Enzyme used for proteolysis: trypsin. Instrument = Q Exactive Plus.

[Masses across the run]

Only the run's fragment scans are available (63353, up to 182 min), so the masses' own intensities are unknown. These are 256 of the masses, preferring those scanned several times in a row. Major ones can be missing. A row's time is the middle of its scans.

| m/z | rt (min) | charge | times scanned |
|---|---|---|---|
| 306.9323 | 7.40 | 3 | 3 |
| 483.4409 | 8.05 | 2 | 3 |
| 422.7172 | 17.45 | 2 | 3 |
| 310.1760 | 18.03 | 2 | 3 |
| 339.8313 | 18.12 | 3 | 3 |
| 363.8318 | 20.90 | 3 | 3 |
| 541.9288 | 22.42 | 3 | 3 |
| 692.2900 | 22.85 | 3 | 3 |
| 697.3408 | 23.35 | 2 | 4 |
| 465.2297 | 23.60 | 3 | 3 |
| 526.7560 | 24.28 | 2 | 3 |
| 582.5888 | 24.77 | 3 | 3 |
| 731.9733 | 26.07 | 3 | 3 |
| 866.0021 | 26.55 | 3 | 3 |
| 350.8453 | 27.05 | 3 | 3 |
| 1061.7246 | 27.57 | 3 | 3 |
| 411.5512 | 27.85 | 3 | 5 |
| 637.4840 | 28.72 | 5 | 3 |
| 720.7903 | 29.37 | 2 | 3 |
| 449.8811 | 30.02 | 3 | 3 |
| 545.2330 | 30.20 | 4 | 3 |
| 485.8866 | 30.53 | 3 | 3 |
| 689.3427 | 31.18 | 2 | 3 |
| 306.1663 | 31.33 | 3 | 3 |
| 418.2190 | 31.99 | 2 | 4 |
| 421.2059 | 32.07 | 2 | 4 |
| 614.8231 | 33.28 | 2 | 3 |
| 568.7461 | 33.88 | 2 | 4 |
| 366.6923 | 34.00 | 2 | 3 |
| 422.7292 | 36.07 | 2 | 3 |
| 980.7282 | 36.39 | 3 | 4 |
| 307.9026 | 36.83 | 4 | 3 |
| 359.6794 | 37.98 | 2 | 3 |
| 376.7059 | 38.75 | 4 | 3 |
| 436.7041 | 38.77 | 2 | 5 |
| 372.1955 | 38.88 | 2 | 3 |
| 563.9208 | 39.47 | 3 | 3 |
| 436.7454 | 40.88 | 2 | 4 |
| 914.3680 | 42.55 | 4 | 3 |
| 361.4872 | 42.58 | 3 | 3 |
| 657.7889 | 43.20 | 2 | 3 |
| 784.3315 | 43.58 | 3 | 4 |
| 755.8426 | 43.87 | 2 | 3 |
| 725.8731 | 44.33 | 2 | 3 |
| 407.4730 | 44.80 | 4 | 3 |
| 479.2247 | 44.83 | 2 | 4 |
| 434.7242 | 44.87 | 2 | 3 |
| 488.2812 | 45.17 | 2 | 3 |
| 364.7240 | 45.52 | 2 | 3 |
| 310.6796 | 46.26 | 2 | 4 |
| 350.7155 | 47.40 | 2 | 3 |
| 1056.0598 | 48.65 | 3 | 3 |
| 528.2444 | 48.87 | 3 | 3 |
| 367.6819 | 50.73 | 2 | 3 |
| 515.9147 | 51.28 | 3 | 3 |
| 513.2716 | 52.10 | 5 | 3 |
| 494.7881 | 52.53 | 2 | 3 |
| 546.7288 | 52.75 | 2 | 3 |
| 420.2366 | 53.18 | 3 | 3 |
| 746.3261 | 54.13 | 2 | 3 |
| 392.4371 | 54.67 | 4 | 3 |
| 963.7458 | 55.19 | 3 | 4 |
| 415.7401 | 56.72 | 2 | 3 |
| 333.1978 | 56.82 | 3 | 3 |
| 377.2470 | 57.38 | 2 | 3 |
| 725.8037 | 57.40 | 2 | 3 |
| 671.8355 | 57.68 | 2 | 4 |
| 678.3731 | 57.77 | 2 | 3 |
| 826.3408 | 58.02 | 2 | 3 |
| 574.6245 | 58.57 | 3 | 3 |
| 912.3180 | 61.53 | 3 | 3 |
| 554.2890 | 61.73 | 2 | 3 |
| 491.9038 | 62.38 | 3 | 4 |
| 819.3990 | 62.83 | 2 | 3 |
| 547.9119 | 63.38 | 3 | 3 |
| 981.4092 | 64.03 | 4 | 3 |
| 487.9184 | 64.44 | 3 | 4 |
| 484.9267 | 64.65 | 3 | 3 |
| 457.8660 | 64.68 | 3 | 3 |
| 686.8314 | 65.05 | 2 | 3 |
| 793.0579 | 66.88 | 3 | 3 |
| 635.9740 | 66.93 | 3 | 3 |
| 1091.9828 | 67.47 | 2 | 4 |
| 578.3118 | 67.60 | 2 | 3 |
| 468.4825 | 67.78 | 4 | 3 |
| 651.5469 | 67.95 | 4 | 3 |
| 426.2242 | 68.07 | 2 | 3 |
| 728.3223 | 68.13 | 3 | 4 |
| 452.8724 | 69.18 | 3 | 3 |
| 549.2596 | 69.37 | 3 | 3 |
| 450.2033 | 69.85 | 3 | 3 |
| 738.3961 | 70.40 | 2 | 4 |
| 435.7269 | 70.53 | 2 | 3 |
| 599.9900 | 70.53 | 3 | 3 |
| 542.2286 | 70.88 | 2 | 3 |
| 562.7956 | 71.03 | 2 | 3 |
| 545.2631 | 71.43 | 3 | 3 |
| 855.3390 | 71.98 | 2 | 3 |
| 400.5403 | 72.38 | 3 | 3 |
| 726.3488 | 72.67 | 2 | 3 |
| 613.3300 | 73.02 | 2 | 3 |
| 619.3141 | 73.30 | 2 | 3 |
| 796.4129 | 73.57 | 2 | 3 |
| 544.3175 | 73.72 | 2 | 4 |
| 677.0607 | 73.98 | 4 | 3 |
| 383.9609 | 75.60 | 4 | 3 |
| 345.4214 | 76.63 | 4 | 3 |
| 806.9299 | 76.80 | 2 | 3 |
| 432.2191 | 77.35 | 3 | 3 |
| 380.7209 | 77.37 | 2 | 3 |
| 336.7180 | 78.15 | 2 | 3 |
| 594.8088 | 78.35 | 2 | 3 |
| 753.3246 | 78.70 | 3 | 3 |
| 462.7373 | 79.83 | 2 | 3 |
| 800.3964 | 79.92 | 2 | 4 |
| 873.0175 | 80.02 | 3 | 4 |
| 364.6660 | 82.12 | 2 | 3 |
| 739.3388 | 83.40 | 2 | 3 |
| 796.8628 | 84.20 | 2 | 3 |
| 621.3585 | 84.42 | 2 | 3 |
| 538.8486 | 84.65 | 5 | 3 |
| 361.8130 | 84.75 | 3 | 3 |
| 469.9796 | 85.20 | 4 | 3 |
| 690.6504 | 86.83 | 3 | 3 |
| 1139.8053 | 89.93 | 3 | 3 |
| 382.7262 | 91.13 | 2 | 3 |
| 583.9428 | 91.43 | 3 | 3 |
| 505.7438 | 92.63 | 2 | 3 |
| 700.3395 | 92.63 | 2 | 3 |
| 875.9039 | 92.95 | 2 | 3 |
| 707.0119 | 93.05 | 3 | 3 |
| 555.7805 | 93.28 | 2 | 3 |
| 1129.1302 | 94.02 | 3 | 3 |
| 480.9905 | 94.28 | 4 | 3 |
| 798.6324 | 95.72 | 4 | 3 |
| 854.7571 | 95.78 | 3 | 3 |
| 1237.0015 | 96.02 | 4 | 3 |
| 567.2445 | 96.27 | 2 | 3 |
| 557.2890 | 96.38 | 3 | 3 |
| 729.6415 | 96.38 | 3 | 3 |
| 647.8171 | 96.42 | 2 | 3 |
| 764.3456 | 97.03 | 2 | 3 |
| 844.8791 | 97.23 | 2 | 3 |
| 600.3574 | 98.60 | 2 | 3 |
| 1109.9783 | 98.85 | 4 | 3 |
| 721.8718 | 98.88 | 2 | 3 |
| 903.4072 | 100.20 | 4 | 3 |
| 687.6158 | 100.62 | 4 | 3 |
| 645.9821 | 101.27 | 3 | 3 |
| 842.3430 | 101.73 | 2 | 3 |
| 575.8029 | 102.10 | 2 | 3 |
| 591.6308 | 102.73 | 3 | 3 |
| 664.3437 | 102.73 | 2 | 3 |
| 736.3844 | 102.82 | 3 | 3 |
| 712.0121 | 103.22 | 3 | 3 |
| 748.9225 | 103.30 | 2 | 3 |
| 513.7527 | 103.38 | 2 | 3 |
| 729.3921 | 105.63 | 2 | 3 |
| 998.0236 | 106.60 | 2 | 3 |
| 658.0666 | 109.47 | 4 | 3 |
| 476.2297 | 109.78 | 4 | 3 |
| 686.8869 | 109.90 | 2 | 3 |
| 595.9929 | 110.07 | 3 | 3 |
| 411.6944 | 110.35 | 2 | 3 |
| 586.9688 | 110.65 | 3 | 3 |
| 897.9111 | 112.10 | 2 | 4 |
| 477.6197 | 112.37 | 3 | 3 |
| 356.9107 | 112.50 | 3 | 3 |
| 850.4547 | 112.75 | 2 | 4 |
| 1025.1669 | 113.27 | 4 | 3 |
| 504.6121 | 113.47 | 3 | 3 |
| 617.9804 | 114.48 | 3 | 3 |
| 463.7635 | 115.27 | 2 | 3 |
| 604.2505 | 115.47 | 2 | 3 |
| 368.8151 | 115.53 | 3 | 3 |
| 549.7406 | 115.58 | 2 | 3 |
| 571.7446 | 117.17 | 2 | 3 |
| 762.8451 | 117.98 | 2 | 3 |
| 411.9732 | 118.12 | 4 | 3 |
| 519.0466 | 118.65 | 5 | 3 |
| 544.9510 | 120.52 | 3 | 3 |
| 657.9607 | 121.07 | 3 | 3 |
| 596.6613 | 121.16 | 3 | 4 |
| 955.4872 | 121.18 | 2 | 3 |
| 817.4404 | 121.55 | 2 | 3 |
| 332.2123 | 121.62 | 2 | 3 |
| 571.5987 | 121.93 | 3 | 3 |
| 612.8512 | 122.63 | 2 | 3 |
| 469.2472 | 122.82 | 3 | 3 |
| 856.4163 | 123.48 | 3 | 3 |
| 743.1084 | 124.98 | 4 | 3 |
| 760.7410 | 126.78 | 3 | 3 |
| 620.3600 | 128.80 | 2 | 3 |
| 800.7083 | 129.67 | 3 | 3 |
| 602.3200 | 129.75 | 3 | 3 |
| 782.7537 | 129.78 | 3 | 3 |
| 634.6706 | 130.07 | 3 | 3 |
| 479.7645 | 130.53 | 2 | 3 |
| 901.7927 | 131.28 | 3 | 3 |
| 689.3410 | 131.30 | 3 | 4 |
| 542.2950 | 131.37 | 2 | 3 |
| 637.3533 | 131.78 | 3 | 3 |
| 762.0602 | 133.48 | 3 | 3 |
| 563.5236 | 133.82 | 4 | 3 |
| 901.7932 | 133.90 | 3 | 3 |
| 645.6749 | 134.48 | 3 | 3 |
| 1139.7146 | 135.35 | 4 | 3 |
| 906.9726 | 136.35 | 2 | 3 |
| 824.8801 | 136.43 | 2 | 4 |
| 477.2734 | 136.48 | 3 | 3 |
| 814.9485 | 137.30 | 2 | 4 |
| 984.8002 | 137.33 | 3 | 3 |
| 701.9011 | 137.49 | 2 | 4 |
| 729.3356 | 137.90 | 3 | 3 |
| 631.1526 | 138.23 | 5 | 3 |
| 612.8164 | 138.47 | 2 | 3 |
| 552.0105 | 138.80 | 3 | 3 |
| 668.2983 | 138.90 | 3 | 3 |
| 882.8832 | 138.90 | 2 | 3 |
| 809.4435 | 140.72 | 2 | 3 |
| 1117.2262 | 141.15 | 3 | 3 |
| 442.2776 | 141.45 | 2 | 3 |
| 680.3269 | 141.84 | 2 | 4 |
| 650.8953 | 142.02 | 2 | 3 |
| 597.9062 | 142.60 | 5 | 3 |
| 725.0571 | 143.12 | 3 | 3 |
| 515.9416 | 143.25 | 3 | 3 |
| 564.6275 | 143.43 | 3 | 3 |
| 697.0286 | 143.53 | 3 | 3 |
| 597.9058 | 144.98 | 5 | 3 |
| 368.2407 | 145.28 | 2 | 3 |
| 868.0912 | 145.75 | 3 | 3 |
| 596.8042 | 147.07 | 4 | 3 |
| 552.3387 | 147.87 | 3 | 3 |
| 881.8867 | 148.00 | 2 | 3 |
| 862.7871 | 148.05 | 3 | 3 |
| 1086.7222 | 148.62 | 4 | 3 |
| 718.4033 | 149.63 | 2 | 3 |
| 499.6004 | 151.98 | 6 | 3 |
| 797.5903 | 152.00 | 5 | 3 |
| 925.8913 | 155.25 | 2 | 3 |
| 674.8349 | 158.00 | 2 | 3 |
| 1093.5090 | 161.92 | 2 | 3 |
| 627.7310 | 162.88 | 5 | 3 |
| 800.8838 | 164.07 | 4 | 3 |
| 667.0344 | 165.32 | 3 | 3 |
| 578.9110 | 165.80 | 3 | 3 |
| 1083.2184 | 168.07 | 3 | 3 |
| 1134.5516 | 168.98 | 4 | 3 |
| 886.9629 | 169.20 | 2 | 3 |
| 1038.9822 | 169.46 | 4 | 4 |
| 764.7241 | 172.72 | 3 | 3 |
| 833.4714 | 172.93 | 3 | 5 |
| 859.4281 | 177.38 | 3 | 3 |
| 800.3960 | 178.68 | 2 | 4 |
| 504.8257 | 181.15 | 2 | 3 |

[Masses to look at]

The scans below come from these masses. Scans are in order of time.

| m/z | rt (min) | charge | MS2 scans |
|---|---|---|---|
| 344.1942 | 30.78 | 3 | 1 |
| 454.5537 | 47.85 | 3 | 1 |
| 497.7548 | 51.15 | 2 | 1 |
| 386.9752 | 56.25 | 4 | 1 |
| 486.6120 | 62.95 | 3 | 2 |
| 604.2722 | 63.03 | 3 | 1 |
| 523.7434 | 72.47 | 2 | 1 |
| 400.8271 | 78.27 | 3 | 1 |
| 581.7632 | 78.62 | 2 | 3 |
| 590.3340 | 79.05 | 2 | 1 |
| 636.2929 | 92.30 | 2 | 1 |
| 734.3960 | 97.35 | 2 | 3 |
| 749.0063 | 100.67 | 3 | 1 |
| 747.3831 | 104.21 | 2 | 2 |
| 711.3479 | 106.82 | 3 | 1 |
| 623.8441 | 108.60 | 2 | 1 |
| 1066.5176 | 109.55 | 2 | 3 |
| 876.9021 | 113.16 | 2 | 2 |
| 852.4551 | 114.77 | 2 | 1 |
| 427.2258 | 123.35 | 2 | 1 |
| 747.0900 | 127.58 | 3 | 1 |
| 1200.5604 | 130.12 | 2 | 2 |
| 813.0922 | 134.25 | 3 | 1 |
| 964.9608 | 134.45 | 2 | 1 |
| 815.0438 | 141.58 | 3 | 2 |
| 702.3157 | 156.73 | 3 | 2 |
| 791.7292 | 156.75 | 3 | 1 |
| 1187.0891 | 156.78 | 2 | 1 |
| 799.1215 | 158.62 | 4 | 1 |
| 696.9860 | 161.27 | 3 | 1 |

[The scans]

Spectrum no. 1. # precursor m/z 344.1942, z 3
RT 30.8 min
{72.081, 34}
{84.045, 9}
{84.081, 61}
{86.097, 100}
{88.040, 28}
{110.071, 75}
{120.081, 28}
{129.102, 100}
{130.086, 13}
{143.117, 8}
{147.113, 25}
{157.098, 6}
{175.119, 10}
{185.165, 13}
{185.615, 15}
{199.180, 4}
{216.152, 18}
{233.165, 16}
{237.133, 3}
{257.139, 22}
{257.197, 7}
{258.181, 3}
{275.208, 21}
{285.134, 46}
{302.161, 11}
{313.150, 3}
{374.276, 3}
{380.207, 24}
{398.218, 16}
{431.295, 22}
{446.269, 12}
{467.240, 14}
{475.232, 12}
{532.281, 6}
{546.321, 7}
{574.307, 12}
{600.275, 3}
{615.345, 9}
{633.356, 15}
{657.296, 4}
Annotated peaks: 72.081: imm(V); 84.081: imm(K-NH3); 86.097: imm(L/I); 88.040: imm(D); 110.071: imm(H); 120.081: imm(F); 129.102: y(1)-H2O; 130.086: y(1)-NH3; 147.113: y(1); 157.098: internal GV; 216.152: y(4)²⁺; 257.139: a(2); 257.197: y(2)-H2O; 258.181: y(2)-NH3; 275.208: y(2); 285.134: b(2); 374.276: y(3); 380.207: b(3)-H2O; 398.218: b(3); 431.295: y(4); 467.240: b(4)-H2O; 546.321: y(5); 600.275: b(5); 615.345: y(6)-H2O; 633.356: y(6); 657.296: b(6)
ID: HFISDGVKK [firm]

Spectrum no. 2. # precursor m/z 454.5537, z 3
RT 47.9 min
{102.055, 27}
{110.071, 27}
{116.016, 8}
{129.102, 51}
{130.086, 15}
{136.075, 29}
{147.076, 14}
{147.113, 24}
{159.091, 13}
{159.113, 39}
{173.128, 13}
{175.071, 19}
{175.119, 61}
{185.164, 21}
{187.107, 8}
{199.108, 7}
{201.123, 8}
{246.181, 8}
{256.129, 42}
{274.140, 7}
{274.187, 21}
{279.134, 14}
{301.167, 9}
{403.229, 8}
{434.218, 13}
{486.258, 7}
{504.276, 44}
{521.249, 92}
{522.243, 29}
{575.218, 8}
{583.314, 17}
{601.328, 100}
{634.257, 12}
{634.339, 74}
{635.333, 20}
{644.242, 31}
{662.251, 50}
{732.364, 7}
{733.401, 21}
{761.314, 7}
Annotated peaks: 102.055: a(1); 175.119: y(1); 301.167: y(5)²⁺; 403.229: y(3); 486.258: y(4)-H2O; 504.276: y(4); 575.218: b(4); 583.314: y(5)-H2O; 601.328: y(5); 634.257: a(5); 644.242: b(5)-H2O; 662.251: b(5); 761.314: b(6)
ID: EREC[+57.0215]SVPTLDR [firm]

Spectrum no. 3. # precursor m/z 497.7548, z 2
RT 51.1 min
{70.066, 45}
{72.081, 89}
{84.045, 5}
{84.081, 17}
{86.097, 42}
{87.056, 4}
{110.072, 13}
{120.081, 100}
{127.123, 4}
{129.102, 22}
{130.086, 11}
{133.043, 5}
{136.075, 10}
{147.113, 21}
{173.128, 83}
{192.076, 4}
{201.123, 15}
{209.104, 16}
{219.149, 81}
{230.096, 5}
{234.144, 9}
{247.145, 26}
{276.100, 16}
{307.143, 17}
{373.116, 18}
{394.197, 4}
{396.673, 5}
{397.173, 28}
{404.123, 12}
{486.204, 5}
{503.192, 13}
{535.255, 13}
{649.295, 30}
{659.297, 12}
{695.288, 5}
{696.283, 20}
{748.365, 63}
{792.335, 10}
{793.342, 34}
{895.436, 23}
Annotated peaks: 72.081: imm(V); 84.045: imm(E-H2O); 84.081: imm(K-NH3); 87.056: imm(N); 120.081: imm(F); 129.102: y(1)-H2O; 130.086: y(1)-NH3; 133.043: imm(C(cam)); 147.113: y(1); 219.149: a(2); 247.145: b(2); 404.123: internal NC[+57.0215]E; 503.192: internal VNC[+57.0215]E; 535.255: y(4); 649.295: y(5); 748.365: y(6); 895.436: y(7)
ID: VFVNC[+57.0215]EVK [firm]

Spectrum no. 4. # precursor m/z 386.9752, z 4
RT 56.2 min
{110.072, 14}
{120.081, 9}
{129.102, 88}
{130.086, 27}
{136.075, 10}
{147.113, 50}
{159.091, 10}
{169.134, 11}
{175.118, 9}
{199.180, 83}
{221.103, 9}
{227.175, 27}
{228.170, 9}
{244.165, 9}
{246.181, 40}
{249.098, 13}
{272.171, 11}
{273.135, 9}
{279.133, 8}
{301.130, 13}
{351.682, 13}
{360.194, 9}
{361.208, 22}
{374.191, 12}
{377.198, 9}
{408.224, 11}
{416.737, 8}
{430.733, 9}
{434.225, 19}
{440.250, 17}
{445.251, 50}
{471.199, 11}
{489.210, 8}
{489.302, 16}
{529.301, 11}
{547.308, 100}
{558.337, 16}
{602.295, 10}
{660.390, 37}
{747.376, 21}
Annotated peaks: 110.072: imm(H); 129.102: y(1)-H2O; 130.086: y(1)-NH3; 147.113: y(1); 221.103: a(2); 228.170: y(2)-H2O; 246.181: y(2); 249.098: b(2); 361.208: y(3); 374.191: b(6)²⁺; 430.733: b(7)²⁺; 440.250: internal PVKD; 489.210: b(4)-NH3; 489.302: y(4); 747.376: b(6)
ID: [-17.0265]-QHKEQLLPVKDVK [firm]

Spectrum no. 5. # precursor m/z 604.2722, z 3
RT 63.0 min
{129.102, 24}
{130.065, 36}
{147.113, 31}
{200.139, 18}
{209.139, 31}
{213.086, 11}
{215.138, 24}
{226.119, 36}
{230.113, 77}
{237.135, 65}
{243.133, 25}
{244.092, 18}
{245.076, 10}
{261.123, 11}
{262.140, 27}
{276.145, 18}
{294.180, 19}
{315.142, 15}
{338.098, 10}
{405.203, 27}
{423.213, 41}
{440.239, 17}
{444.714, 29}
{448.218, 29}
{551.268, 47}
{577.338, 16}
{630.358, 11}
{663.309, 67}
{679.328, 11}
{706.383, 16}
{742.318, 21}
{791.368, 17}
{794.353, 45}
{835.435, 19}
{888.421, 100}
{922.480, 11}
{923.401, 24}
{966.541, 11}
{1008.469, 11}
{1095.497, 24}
Annotated peaks: 129.102: y(1)-H2O; 147.113: y(1); 209.139: a(2); 226.119: internal PQ; 237.135: b(2); 244.092: internal QD; 245.076: internal DE; 262.140: y(2); 405.203: b(3)-H2O; 423.213: b(3); 444.714: y(7)²⁺; 448.218: y(3); 551.268: b(4); 663.309: y(5); 679.328: b(5); 742.318: internal PQSQWD; 791.368: y(6); 794.353: b(6); 888.421: y(7); 923.401: b(7)
ID: HVWQQDEPQSQWDK [good]

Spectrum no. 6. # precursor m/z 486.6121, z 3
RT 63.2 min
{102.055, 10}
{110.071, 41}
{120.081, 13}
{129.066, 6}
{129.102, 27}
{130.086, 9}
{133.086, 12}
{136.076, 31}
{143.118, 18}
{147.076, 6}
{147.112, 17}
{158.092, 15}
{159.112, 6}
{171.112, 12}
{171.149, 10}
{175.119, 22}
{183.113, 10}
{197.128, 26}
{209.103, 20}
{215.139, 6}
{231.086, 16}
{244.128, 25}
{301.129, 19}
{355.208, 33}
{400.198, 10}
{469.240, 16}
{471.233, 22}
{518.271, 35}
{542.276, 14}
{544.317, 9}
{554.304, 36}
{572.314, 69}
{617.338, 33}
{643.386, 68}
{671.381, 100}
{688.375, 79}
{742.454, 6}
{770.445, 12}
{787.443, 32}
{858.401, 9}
Annotated peaks: 110.071: imm(H); 129.102: y(1)-H2O; 130.086: y(1)-NH3; 136.076: imm(Y); 143.118: internal VA-CO; 147.112: y(1); 171.112: internal VA; 197.128: internal TL-H2O; 209.103: internal HA; 215.139: internal TL; 301.129: internal YH; 355.208: y(3); 400.198: internal VYH; 471.233: internal AVYH; 518.271: y(4); 544.317: a(6); 554.304: b(6)-H2O; 572.314: b(6); 617.338: y(5); 643.386: a(7); 671.381: b(7); 688.375: y(6); 742.454: a(8); 770.445: b(8); 787.443: y(7)
ID: GRGTLSVVAVYHAK [firm]

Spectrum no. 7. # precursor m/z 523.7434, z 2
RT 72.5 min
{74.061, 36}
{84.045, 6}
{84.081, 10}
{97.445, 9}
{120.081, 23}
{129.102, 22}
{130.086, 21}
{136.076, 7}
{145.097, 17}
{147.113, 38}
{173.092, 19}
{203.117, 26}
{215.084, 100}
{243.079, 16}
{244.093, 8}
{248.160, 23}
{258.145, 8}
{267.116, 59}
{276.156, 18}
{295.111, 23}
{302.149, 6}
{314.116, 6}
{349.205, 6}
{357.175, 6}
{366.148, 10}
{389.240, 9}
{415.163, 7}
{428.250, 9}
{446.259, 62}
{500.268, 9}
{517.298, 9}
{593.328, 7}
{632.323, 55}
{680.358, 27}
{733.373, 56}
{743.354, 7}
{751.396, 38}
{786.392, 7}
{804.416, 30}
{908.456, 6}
Annotated peaks: 74.061: imm(T); 84.045: imm(E-H2O); 84.081: imm(K-NH3); 129.102: y(1)-H2O; 130.086: y(1)-NH3; 145.097: internal AT-CO; 147.113: y(1); 173.092: internal AT; 215.084: a(2); 243.079: b(2); 244.093: internal DQ; 258.145: y(2)-H2O; 276.156: y(2); 314.116: b(3); 357.175: internal DQL; 389.240: y(3); 415.163: b(4); 500.268: y(4)-NH3; 517.298: y(4); 632.323: y(5); 733.373: y(6); 786.392: y(7)-H2O; 804.416: y(7)
ID: C[+39.9949]VATDQLEK [fair]

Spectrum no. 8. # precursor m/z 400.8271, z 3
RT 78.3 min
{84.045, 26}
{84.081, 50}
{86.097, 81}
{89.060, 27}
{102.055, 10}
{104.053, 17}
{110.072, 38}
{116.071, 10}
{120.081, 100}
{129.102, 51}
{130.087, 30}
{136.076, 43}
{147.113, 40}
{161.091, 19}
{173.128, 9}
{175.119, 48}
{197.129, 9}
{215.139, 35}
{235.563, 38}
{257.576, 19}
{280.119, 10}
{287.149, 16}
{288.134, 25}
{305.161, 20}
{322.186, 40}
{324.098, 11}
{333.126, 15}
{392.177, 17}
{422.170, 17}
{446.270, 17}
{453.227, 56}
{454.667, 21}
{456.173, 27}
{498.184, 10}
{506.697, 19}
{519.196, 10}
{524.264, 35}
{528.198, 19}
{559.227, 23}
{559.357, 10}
Annotated peaks: 104.053: imm(M); 120.081: imm(F); 136.076: imm(Y); 161.091: a(2); 175.119: y(1); 305.161: y(2)-NH3; 322.186: y(2); 453.227: y(3); 456.173: y(7)²⁺; 498.184: y(8)-NH3²⁺; 506.697: y(8)²⁺; 524.264: y(4)
ID: TSTADYAMFR with a calcium ion in place of two protons (+37.947 Da); the site is not settled [good]

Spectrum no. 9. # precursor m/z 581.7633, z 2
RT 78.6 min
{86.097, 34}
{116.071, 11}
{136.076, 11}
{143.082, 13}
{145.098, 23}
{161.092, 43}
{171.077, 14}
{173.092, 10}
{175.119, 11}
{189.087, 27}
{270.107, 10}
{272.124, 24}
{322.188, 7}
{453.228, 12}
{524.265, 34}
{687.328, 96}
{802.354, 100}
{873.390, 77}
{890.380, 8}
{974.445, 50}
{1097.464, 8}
Relative to scan 8, the neutral mass is about 37.95 Da lighter. The peaks in common include scan 8's y(1), y(2), y(3) and y(4).
Annotated peaks: 136.076: imm(Y); 145.098: internal TA-CO; 161.092: a(2); 171.077: b(2)-H2O; 173.092: internal TA; 175.119: y(1); 189.087: b(2); 272.124: b(3)-H2O; 322.188: y(2); 453.228: y(3); 524.265: y(4); 687.328: y(5); 802.354: y(6); 873.390: y(7); 974.445: y(8)
ID: TSTADYAMFR [firm]

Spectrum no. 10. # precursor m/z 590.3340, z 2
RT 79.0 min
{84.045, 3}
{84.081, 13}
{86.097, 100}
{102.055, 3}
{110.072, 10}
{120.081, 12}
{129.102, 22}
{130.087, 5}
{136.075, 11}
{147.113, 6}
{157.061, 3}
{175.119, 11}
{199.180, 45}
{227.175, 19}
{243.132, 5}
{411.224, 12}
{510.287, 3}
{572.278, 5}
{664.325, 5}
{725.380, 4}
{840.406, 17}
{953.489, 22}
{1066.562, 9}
Annotated peaks: 84.081: imm(K-NH3); 86.097: imm(L/I); 129.102: y(1)-H2O; 130.087: y(1)-NH3; 136.075: imm(Y); 147.113: y(1); 199.180: a(2); 227.175: b(2); 411.224: y(3); 510.287: y(4); 725.380: y(6); 840.406: y(7); 953.489: y(8); 1066.562: y(9)
ID: ILIDNTVYTK [firm]

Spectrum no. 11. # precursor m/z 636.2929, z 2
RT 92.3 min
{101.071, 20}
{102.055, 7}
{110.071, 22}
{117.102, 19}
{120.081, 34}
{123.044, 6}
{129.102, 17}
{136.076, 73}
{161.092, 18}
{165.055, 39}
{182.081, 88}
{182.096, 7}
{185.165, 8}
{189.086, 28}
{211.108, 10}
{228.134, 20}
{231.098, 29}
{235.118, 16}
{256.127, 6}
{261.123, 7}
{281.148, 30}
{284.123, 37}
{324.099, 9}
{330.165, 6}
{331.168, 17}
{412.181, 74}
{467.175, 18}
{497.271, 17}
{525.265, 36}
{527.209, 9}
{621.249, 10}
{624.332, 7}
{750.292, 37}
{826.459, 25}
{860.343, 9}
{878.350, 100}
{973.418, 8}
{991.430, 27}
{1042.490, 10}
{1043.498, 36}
Annotated peaks: 101.071: imm(Q); 102.055: imm(E); 136.076: imm(Y); 161.092: a(2); 182.081: y(1); 189.086: b(2); 281.148: y(2); 284.123: internal PGE; 412.181: internal PGEQ; 467.175: b(4); 525.265: internal PGEQI; 621.249: b(6); 624.332: internal PGEQIV; 750.292: b(7); 860.343: b(8)-H2O; 878.350: b(8); 973.418: b(9)-H2O; 991.430: b(9)
ID: TSYDPGEQIVY [firm]

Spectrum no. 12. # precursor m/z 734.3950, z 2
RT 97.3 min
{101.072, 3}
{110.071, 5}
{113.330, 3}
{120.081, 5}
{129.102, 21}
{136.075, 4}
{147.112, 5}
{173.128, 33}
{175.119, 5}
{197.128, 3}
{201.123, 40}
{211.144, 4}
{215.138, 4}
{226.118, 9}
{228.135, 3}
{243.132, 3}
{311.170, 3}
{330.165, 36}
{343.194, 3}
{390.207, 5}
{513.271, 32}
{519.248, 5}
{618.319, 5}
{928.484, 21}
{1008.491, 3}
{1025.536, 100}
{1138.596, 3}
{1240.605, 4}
Annotated peaks: 173.128: a(2); 175.119: y(1); 201.123: b(2); 211.144: internal LP; 215.138: internal LE-CO; 243.132: internal LE; 311.170: internal PNV; 330.165: b(3); 390.207: y(4); 513.271: y(10)²⁺; 519.248: y(5); 618.319: y(6); 928.484: y(9); 1025.536: y(10)
ID: SLELPPNVVEGSAR [firm]

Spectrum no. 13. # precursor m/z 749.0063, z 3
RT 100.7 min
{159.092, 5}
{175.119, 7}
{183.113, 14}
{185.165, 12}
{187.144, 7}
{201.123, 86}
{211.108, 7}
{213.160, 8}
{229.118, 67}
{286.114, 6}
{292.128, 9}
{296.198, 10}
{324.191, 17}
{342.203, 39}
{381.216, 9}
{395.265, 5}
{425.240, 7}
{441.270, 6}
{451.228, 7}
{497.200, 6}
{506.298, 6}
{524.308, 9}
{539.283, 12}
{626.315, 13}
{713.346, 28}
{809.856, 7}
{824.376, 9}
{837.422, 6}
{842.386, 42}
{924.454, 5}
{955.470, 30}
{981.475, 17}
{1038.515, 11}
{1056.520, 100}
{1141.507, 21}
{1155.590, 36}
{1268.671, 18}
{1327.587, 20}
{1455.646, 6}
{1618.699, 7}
Annotated peaks: 159.092: imm(W); 175.119: y(1); 201.123: a(2); 211.108: b(2)-H2O; 229.118: b(2); 286.114: internal GNN; 451.228: y(3); 497.200: b(5)-NH3; 809.856: y(13)²⁺; 837.422: y(7); 924.454: y(8); 981.475: y(9); 1141.507: y(10); 1327.587: y(11); 1455.646: y(12); 1618.699: y(13)
ID: DLGNNIYQWC[+57.0215]GSGSNKFER [firm]

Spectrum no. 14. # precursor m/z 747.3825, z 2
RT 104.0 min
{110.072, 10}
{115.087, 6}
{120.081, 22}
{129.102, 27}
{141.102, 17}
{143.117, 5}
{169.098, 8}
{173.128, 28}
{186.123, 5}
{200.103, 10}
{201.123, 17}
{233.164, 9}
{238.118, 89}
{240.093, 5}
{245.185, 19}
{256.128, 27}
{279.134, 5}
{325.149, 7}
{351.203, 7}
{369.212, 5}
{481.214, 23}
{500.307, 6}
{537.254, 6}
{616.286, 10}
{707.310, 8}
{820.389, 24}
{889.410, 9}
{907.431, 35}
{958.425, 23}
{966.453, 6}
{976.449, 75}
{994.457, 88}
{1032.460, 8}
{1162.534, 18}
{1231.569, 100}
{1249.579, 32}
Annotated peaks: 110.072: imm(H); 141.102: internal PA-CO; 169.098: internal PA; 173.128: internal LS-CO; 200.103: b(2); 201.123: internal LS; 238.118: internal SPA-H2O; 245.185: y(2); 256.128: internal SPA; 369.212: internal PASI; 481.214: b(5); 500.307: y(5); 537.254: b(11)-H2O²⁺; 616.286: b(13)-H2O²⁺; 707.310: b(7); 820.389: b(8); 889.410: b(9)-H2O; 907.431: b(9); 976.449: b(10)-H2O; 994.457: b(10); 1231.569: b(13)-H2O; 1249.579: b(13)
ID: AQGSHPELSSPASIL [firm]

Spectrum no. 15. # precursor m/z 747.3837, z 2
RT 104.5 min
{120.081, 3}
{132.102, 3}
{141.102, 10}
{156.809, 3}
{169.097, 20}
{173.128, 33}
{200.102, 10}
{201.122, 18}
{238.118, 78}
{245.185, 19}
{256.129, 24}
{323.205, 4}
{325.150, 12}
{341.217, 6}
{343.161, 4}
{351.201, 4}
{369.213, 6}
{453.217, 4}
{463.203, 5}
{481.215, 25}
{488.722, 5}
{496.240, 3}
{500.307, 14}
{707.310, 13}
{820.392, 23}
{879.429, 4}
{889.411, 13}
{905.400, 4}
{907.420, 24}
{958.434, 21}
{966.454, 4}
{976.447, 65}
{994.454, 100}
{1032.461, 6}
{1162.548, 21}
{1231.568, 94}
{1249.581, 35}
The same precursor as scan 14. Shared peaks include scan 14's b(5), b(7), b(8), b(9), b(10), b(13), y(2) and y(5).
Annotated peaks: 132.102: y(1); 141.102: internal PA-CO; 169.097: internal PA; 173.128: internal LS-CO; 200.102: b(2); 201.122: internal LS; 238.118: internal SPA-H2O; 245.185: y(2); 256.129: internal SPA; 343.161: internal SSPA; 369.213: internal PASI; 453.217: a(5); 463.203: b(5)-H2O; 481.215: b(5); 488.722: b(10)-H2O²⁺; 500.307: y(5); 707.310: b(7); 820.392: b(8); 879.429: a(9); 889.411: b(9)-H2O; 907.420: b(9); 976.447: b(10)-H2O; 994.454: b(10); 1162.548: b(12); 1231.568: b(13)-H2O; 1249.581: b(13)
ID: AQGSHPELSSPASIL [firm]

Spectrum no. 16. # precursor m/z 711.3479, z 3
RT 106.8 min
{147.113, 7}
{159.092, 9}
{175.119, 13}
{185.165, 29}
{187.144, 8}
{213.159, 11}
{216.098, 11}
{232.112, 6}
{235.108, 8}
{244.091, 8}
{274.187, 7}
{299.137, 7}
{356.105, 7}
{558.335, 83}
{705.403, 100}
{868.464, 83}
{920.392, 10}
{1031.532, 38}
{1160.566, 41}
Annotated peaks: 175.119: y(1); 185.165: a(2); 213.159: b(2); 216.098: internal SGA; 244.091: internal DQ; 274.187: y(2); 558.335: y(5); 705.403: y(6); 868.464: y(7); 1031.532: y(8); 1160.566: y(9)
ID: IVSGAAETDQEYYFGQVVR [good]

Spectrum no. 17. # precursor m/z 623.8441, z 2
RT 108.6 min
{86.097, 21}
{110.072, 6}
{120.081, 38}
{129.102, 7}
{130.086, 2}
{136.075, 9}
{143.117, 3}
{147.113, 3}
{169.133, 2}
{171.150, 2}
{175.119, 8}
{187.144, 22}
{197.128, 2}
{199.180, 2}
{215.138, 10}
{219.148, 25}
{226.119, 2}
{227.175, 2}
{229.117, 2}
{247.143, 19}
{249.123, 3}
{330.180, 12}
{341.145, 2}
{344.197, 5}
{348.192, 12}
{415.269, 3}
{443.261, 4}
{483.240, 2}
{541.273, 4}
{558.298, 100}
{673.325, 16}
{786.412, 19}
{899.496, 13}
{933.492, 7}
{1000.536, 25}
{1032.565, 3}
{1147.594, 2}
Annotated peaks: 86.097: imm(L/I); 120.081: imm(F); 175.119: y(1); 187.144: internal TL-CO; 197.128: internal TL-H2O; 199.180: internal LL-CO; 215.138: internal TL; 219.148: a(2); 226.119: internal PQ; 227.175: internal LL; 229.117: internal LD; 247.143: b(2); 249.123: internal FT; 330.180: b(3)-H2O; 341.145: internal DPQ; 348.192: b(3); 443.261: b(4)-H2O; 541.273: y(5)-NH3; 558.298: y(5); 673.325: y(6); 786.412: y(7); 899.496: y(8); 1000.536: y(9); 1147.594: y(10)
ID: VFTLLDPQASR [firm]

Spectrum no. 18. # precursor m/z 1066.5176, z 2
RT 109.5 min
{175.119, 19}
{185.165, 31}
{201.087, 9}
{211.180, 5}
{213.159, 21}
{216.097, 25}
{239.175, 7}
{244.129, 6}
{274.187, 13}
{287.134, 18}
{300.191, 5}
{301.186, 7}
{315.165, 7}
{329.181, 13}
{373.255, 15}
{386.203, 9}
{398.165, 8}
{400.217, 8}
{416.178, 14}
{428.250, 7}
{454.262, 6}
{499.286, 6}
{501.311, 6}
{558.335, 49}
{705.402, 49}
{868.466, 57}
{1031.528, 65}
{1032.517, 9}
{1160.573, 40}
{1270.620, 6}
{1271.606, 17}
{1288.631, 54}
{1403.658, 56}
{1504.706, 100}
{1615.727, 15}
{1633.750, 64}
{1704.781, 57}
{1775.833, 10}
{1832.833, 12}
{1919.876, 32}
The same neutral mass as scan 16, at another charge, but 3 min later. Shared peaks include scan 16's b(2), y(1), y(2), y(5), y(6), y(7), y(8) and y(9).
Annotated peaks: 175.119: y(1); 185.165: a(2); 201.087: internal AE; 213.159: b(2); 216.097: internal SGA; 244.129: internal VSG; 274.187: y(2); 287.134: internal SGAA; 300.191: b(3); 315.165: internal VSGA; 373.255: y(3); 428.250: b(5); 499.286: b(6); 501.311: y(4); 558.335: y(5); 705.402: y(6); 868.466: y(7); 1031.528: y(8); 1160.573: y(9); 1270.620: y(10)-H2O; 1271.606: y(10)-NH3; 1288.631: y(10); 1403.658: y(11); 1504.706: y(12); 1615.727: y(13)-H2O; 1633.750: y(13); 1704.781: y(14); 1775.833: y(15); 1832.833: y(16); 1919.876: y(17)
ID: IVSGAAETDQEYYFGQVVR [firm]

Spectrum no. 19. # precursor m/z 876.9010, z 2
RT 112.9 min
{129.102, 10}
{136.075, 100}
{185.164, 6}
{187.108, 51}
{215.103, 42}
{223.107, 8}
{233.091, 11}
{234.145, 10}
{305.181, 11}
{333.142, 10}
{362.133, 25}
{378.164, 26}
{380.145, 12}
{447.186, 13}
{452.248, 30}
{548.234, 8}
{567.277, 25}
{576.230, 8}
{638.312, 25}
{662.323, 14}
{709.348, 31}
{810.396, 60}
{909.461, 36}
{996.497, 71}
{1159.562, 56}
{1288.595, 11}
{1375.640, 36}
Annotated peaks: 129.102: y(1)-H2O; 136.075: imm(Y); 187.108: a(2); 215.103: b(2); 234.145: y(2); 305.181: y(3); 362.133: internal YSE-H2O; 378.164: b(3); 380.145: internal YSE; 447.186: b(4)-H2O; 452.248: y(4); 567.277: y(5); 576.230: b(5)-H2O; 638.312: y(6); 709.348: y(7); 810.396: y(8); 909.461: y(9); 996.497: y(10); 1159.562: y(11); 1288.595: y(12); 1375.640: y(13)
ID: DVYSEYSVTAADFASK [firm]

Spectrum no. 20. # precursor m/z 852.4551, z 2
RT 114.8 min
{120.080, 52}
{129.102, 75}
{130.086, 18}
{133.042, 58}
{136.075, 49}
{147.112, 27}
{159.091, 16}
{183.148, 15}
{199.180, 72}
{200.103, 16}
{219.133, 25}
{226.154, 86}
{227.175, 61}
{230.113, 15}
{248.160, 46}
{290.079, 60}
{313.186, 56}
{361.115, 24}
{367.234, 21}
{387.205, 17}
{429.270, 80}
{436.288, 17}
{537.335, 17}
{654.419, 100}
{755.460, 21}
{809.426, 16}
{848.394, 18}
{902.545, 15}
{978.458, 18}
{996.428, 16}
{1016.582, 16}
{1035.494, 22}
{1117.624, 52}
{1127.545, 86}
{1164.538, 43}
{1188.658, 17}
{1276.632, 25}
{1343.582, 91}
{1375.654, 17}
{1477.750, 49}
Annotated peaks: 120.080: imm(F); 133.042: imm(C(cam)); 199.180: a(2); 219.133: y(2); 227.175: b(2); 361.115: internal C[+57.0215]EA; 387.205: b(3); 429.270: y(4); 436.288: internal PKPI; 537.335: internal PKPIT; 654.419: y(6); 755.460: y(7); 902.545: y(8); 1016.582: y(9); 1117.624: y(10); 1188.658: y(11); 1477.750: y(13)
ID: LIC[+57.0215]EATNFTPKPITV [firm]

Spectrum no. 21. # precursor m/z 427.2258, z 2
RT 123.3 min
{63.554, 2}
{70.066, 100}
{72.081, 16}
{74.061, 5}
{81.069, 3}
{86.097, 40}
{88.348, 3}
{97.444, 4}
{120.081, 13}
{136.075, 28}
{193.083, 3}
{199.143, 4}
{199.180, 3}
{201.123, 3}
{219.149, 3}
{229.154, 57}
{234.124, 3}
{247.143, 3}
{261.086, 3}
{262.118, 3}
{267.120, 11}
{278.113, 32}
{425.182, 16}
Annotated peaks: 70.066: imm(P); 72.081: imm(V); 74.061: imm(T); 86.097: imm(L/I); 120.081: imm(F); 136.075: imm(Y); 201.123: internal VT; 219.149: internal FV-CO; 229.154: y(2); 234.124: internal NF-CO; 247.143: internal FV; 261.086: b(2)-NH3; 262.118: internal NF; 278.113: b(2); 425.182: b(3)
ID: YNFVTPL [fair]

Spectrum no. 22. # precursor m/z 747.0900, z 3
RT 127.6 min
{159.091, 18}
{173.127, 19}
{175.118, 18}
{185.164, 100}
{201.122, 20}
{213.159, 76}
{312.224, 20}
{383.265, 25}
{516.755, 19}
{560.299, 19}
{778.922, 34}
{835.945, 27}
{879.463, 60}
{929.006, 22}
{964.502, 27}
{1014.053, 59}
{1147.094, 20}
Annotated peaks: 175.118: y(1); 185.164: a(2); 213.159: b(2); 312.224: b(3); 383.265: b(4); 778.922: y(15)²⁺; 835.945: y(16)²⁺; 879.463: y(17)²⁺; 929.006: y(18)²⁺; 964.502: y(19)²⁺; 1014.053: y(20)²⁺
ID: VIVAVSNPADVVVVSARPFGSR [good]

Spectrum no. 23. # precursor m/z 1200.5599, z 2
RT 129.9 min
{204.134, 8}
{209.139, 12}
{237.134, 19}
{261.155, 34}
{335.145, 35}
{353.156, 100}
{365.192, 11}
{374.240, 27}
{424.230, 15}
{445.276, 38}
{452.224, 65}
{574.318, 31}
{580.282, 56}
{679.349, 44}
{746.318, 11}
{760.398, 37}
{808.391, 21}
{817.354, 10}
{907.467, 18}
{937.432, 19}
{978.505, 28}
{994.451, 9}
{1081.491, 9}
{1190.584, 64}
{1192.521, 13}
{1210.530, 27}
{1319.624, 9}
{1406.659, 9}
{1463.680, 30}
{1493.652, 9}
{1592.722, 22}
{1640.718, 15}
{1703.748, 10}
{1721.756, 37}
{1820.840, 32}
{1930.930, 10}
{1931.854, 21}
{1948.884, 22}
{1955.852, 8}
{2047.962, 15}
Annotated peaks: 204.134: y(2); 209.139: internal HV-CO; 237.134: internal HV; 261.155: y(3); 335.145: b(3)-H2O; 353.156: b(3); 365.192: internal QHV; 374.240: y(4); 424.230: a(4); 445.276: y(5); 452.224: b(4); 574.318: y(6); 580.282: b(5); 679.349: b(6); 746.318: internal PDAFWE; 760.398: y(7); 808.391: b(7); 907.467: y(8); 937.432: b(8); 978.505: y(9); 994.451: b(9); 1081.491: b(10); 1190.584: y(11); 1192.521: b(11)-H2O; 1210.530: b(11); 1319.624: y(12); 1406.659: y(13); 1463.680: y(14); 1493.652: b(14); 1592.722: y(15); 1640.718: b(15); 1703.748: y(16)-H2O; 1721.756: y(16); 1820.840: y(17); 1931.854: y(18)-NH3; 1948.884: y(18); 1955.852: b(17); 2047.962: y(19)
ID: SQHVQVEEGSEPDAFWEALGGK [firm]

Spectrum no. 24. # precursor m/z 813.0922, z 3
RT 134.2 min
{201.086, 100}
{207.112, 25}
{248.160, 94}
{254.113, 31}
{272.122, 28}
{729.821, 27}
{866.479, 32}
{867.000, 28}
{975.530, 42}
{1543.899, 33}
Annotated peaks: 201.086: b(2); 248.160: y(2); 254.113: b(3)-H2O; 272.122: b(3); 866.479: y(16)²⁺; 975.530: y(18)²⁺; 1543.899: y(14)
ID: EAAESFATSPLSYRPVAIALDTK [good]

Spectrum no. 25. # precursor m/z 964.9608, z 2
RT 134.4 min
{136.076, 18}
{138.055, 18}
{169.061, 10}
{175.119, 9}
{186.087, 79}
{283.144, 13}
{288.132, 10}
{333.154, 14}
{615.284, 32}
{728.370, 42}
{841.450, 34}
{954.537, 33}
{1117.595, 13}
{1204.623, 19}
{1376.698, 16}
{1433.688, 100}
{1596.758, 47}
Annotated peaks: 136.076: imm(Y); 169.061: b(2)-NH3; 175.119: y(1); 186.087: b(2); 333.154: b(3); 615.284: y(4); 728.370: y(5); 841.450: y(6); 954.537: y(7); 1117.595: y(8); 1204.623: y(9); 1433.688: y(12); 1596.758: y(13)
ID: GQFYGGDSYIILYNYR [firm]

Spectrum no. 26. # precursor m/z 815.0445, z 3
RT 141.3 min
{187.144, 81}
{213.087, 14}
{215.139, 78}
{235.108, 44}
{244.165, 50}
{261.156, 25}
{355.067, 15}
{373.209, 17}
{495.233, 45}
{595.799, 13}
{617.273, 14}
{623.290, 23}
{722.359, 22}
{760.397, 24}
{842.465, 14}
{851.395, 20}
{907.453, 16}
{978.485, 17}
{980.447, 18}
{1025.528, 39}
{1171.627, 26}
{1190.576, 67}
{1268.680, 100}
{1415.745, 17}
Annotated peaks: 261.156: y(3); 495.233: b(4); 595.799: y(11)²⁺; 617.273: internal PDAFW; 623.290: b(5); 722.359: b(6); 760.397: y(7); 851.395: b(7); 907.453: y(8); 978.485: y(9); 980.447: b(8); 1190.576: y(11)
ID: [+43.0058]-SQHVQVEEGSEPDAFWEALGGK [speculative]

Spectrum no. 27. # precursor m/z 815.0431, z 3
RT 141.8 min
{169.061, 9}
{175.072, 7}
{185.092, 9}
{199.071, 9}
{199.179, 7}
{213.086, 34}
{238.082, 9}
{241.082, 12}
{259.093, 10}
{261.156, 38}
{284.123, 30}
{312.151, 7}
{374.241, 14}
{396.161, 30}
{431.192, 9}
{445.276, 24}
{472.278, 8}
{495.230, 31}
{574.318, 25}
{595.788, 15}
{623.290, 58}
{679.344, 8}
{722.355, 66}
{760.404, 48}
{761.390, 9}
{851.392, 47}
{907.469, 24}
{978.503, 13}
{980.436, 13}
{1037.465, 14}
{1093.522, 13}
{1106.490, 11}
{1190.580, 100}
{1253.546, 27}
Compared with scan 23, the neutral mass is about 43.00 Da heavier. Shared peaks include scan 23's y(3), y(4), y(5), y(6), y(7), y(8), y(9) and y(11). Shifted by that mass: scan 23's b(3) to 396.161, b(4) to 495.230, b(5) to 623.290, b(6) to 722.355, b(7) to 851.392.
Annotated peaks: 185.092: internal PD-CO; 213.086: internal PD; 241.082: internal EE-H2O; 259.093: internal EE; 261.156: y(3); 284.123: internal PDA; 312.151: b(5)²⁺; 374.241: y(4); 396.161: b(3); 431.192: internal PDAF; 445.276: y(5); 495.230: b(4); 574.318: y(6); 595.788: y(11)²⁺; 623.290: b(5); 722.355: b(6); 760.404: y(7); 851.392: b(7); 907.469: y(8); 978.503: y(9); 980.436: b(8); 1037.465: b(9); 1093.522: y(10); 1106.490: b(10)-H2O; 1190.580: y(11); 1253.546: b(11)
ID: [+43.0058]-SQHVQVEEGSEPDAFWEALGGK [good]

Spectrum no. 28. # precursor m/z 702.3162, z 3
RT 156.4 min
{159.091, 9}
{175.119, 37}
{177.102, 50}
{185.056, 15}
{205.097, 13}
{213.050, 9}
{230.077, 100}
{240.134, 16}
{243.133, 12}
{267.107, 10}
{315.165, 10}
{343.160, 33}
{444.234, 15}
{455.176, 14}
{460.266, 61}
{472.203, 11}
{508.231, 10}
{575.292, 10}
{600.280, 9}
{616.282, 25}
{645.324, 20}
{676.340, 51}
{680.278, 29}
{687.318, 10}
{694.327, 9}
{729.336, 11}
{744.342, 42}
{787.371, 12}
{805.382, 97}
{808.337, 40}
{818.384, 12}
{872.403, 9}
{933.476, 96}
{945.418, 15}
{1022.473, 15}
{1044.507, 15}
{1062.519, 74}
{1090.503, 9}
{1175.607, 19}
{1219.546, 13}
Annotated peaks: 159.091: imm(W); 175.119: y(1); 177.102: a(2); 205.097: b(2); 444.234: y(3)-CH4SO; 508.231: y(3); 616.282: y(5)-CH4SO; 680.278: y(5); 687.318: y(6)-CH4SO; 744.342: y(7)-CH4SO; 808.337: y(7); 872.403: y(8)-CH4SO; 1022.473: b(9); 1090.503: y(10)-CH4SO; 1219.546: y(11)-CH4SO
ID: GFFSFVHEAFQGAGDM[+15.9949]WR [tentative] / GFFSFVHEAFQGAGDMW[+15.9949]R [speculative]
The site of the modification is ambiguous.

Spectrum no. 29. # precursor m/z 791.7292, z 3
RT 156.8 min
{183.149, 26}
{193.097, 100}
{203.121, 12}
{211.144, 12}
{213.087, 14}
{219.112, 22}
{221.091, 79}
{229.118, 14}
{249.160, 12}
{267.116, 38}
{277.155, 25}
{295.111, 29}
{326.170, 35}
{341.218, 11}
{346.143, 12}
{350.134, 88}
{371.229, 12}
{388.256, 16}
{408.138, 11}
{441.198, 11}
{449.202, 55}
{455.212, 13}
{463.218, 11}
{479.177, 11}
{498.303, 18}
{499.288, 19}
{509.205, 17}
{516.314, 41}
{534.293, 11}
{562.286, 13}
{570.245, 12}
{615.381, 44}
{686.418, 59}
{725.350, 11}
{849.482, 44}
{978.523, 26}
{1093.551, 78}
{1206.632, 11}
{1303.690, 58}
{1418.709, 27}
Annotated peaks: 183.149: internal PI-CO; 193.097: a(2); 211.144: internal PI; 213.087: internal DP; 221.091: b(2); 229.118: internal EV; 249.160: internal IY-CO; 267.116: internal YM-CO; 277.155: internal IY; 295.111: internal YM; 326.170: internal DPI; 346.143: internal MVD; 350.134: b(3); 371.229: y(3)-NH3; 388.256: y(3); 408.138: internal DEY; 441.198: internal DPID; 449.202: b(4); 455.212: internal PIDE; 463.218: internal EYAV; 479.177: internal DEYA; 498.303: y(4)-H2O; 499.288: y(4)-NH3; 509.205: internal YMVD; 516.314: y(4); 534.293: a(5); 562.286: b(5); 615.381: y(5); 686.418: y(6); 725.350: b(6); 849.482: y(7); 978.523: y(8); 1093.551: y(9); 1206.632: y(10); 1303.690: y(11); 1418.709: y(12)
ID: GYEVIYMVDPIDEYAVQQLK [firm]

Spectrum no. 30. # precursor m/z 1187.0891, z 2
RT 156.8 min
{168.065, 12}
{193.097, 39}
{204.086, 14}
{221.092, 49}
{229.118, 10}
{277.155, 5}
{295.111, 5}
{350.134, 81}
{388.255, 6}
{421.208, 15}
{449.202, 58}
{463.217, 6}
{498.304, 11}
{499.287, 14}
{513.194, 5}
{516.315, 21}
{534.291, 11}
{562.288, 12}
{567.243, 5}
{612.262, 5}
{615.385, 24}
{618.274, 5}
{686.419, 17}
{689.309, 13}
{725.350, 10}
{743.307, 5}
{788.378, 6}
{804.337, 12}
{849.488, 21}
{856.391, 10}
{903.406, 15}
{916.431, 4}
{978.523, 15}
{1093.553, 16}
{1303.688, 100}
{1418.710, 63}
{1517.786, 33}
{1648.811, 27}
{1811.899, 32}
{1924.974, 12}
Same neutral mass as scan 29, in a different charge state and at about the same time. The peaks in common include scan 29's y(4), y(5), y(6), y(7), y(8), y(9), y(11) and y(12).
Annotated peaks: 193.097: a(2); 221.092: b(2); 229.118: internal EV; 277.155: internal IY; 295.111: internal YM; 350.134: b(3); 388.255: y(3); 421.208: a(4); 449.202: b(4); 463.217: internal EYAV; 498.304: y(4)-H2O; 499.287: y(4)-NH3; 516.315: y(4); 534.291: a(5); 562.288: b(5); 615.385: y(5); 618.274: internal PIDEY; 686.419: y(6); 725.350: b(6); 849.488: y(7); 856.391: b(7); 978.523: y(8); 1093.553: y(9); 1303.688: y(11); 1418.710: y(12); 1517.786: y(13); 1648.811: y(14); 1811.899: y(15); 1924.974: y(16)
ID: GYEVIYMVDPIDEYAVQQLK [firm]

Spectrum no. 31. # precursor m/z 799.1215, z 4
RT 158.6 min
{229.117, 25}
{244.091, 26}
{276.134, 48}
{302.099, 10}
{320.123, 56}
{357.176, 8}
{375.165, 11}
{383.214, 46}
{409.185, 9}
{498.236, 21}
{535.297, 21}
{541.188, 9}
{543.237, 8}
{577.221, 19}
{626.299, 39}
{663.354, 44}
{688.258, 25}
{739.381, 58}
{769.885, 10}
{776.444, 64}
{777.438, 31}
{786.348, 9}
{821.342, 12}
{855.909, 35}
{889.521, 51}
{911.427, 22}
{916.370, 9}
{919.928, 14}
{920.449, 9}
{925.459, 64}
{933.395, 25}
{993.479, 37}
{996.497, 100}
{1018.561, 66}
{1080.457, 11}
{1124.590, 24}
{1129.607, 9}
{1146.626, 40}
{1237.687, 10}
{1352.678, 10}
Annotated peaks: 229.117: b(2); 244.091: internal QD; 276.134: internal FQ; 302.099: internal DAD; 357.176: b(3); 383.214: y(3); 409.185: internal NFF; 498.236: y(4); 543.237: b(5); 626.299: y(5); 739.381: y(6); 769.885: y(13)²⁺; 855.909: y(15)²⁺; 911.427: y(16)-NH3²⁺; 916.370: b(8)-NH3; 925.459: y(7); 933.395: b(8); 993.479: y(17)²⁺; 996.497: y(8); 1080.457: b(9); 1124.590: y(9)
ID: DLQDAENFFQFQGDADDLKAWLQDAHR [firm]

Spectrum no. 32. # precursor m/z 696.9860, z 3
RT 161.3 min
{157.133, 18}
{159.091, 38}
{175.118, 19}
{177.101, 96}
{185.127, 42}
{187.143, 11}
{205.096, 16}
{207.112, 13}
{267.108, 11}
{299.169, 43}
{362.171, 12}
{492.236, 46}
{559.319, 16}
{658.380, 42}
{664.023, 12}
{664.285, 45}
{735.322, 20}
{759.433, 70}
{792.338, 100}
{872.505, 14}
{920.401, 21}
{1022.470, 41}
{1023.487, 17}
Annotated peaks: 159.091: imm(W); 175.118: y(1); 177.101: a(2); 205.096: b(2); 267.108: internal HE; 492.236: y(3); 664.285: y(5); 735.322: y(6); 792.338: y(7); 920.401: y(8); 1022.470: b(9)
ID: GFFSFVHEAFQGAGDMWR [good]

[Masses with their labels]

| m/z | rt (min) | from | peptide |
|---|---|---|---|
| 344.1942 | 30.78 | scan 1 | HFISDGVKK |
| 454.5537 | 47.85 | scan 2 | EREC[+57.0215]SVPTLDR |
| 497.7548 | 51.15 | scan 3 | VFVNC[+57.0215]EVK |
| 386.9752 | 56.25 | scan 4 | [-17.0265]-QHKEQLLPVKDVK |
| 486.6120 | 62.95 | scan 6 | GRGTLSVVAVYHAK |
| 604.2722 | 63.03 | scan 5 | HVWQQDEPQSQWDK |
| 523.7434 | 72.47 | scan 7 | C[+39.9949]VATDQLEK (uncertain) |
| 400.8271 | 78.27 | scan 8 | TSTADYAMFR with a calcium ion in place of two protons (+37.947 Da) (unlocalised) |
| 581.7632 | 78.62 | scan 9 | TSTADYAMFR |
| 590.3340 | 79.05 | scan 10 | ILIDNTVYTK |
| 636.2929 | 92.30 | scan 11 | TSYDPGEQIVY |
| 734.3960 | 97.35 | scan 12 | SLELPPNVVEGSAR |
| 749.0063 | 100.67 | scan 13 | DLGNNIYQWC[+57.0215]GSGSNKFER |
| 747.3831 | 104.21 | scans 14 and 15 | AQGSHPELSSPASIL |
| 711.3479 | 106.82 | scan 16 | IVSGAAETDQEYYFGQVVR |
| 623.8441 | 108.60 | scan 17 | VFTLLDPQASR |
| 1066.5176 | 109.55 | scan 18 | IVSGAAETDQEYYFGQVVR |
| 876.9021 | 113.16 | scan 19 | DVYSEYSVTAADFASK |
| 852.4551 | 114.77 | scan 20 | LIC[+57.0215]EATNFTPKPITV |
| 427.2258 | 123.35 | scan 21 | YNFVTPL (uncertain) |
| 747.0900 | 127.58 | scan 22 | VIVAVSNPADVVVVSARPFGSR |
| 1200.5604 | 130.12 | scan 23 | SQHVQVEEGSEPDAFWEALGGK |
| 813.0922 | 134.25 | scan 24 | EAAESFATSPLSYRPVAIALDTK |
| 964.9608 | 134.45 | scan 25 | GQFYGGDSYIILYNYR |
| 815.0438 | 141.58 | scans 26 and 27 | [+43.0058]-SQHVQVEEGSEPDAFWEALGGK |
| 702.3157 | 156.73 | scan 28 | GFFSFVHEAFQGAGDM[+15.9949]WR (site uncertain) |
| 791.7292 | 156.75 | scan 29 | GYEVIYMVDPIDEYAVQQLK |
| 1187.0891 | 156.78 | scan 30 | GYEVIYMVDPIDEYAVQQLK |
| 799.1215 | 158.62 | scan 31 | DLQDAENFFQFQGDADDLKAWLQDAHR |
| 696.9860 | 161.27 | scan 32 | GFFSFVHEAFQGAGDMWR |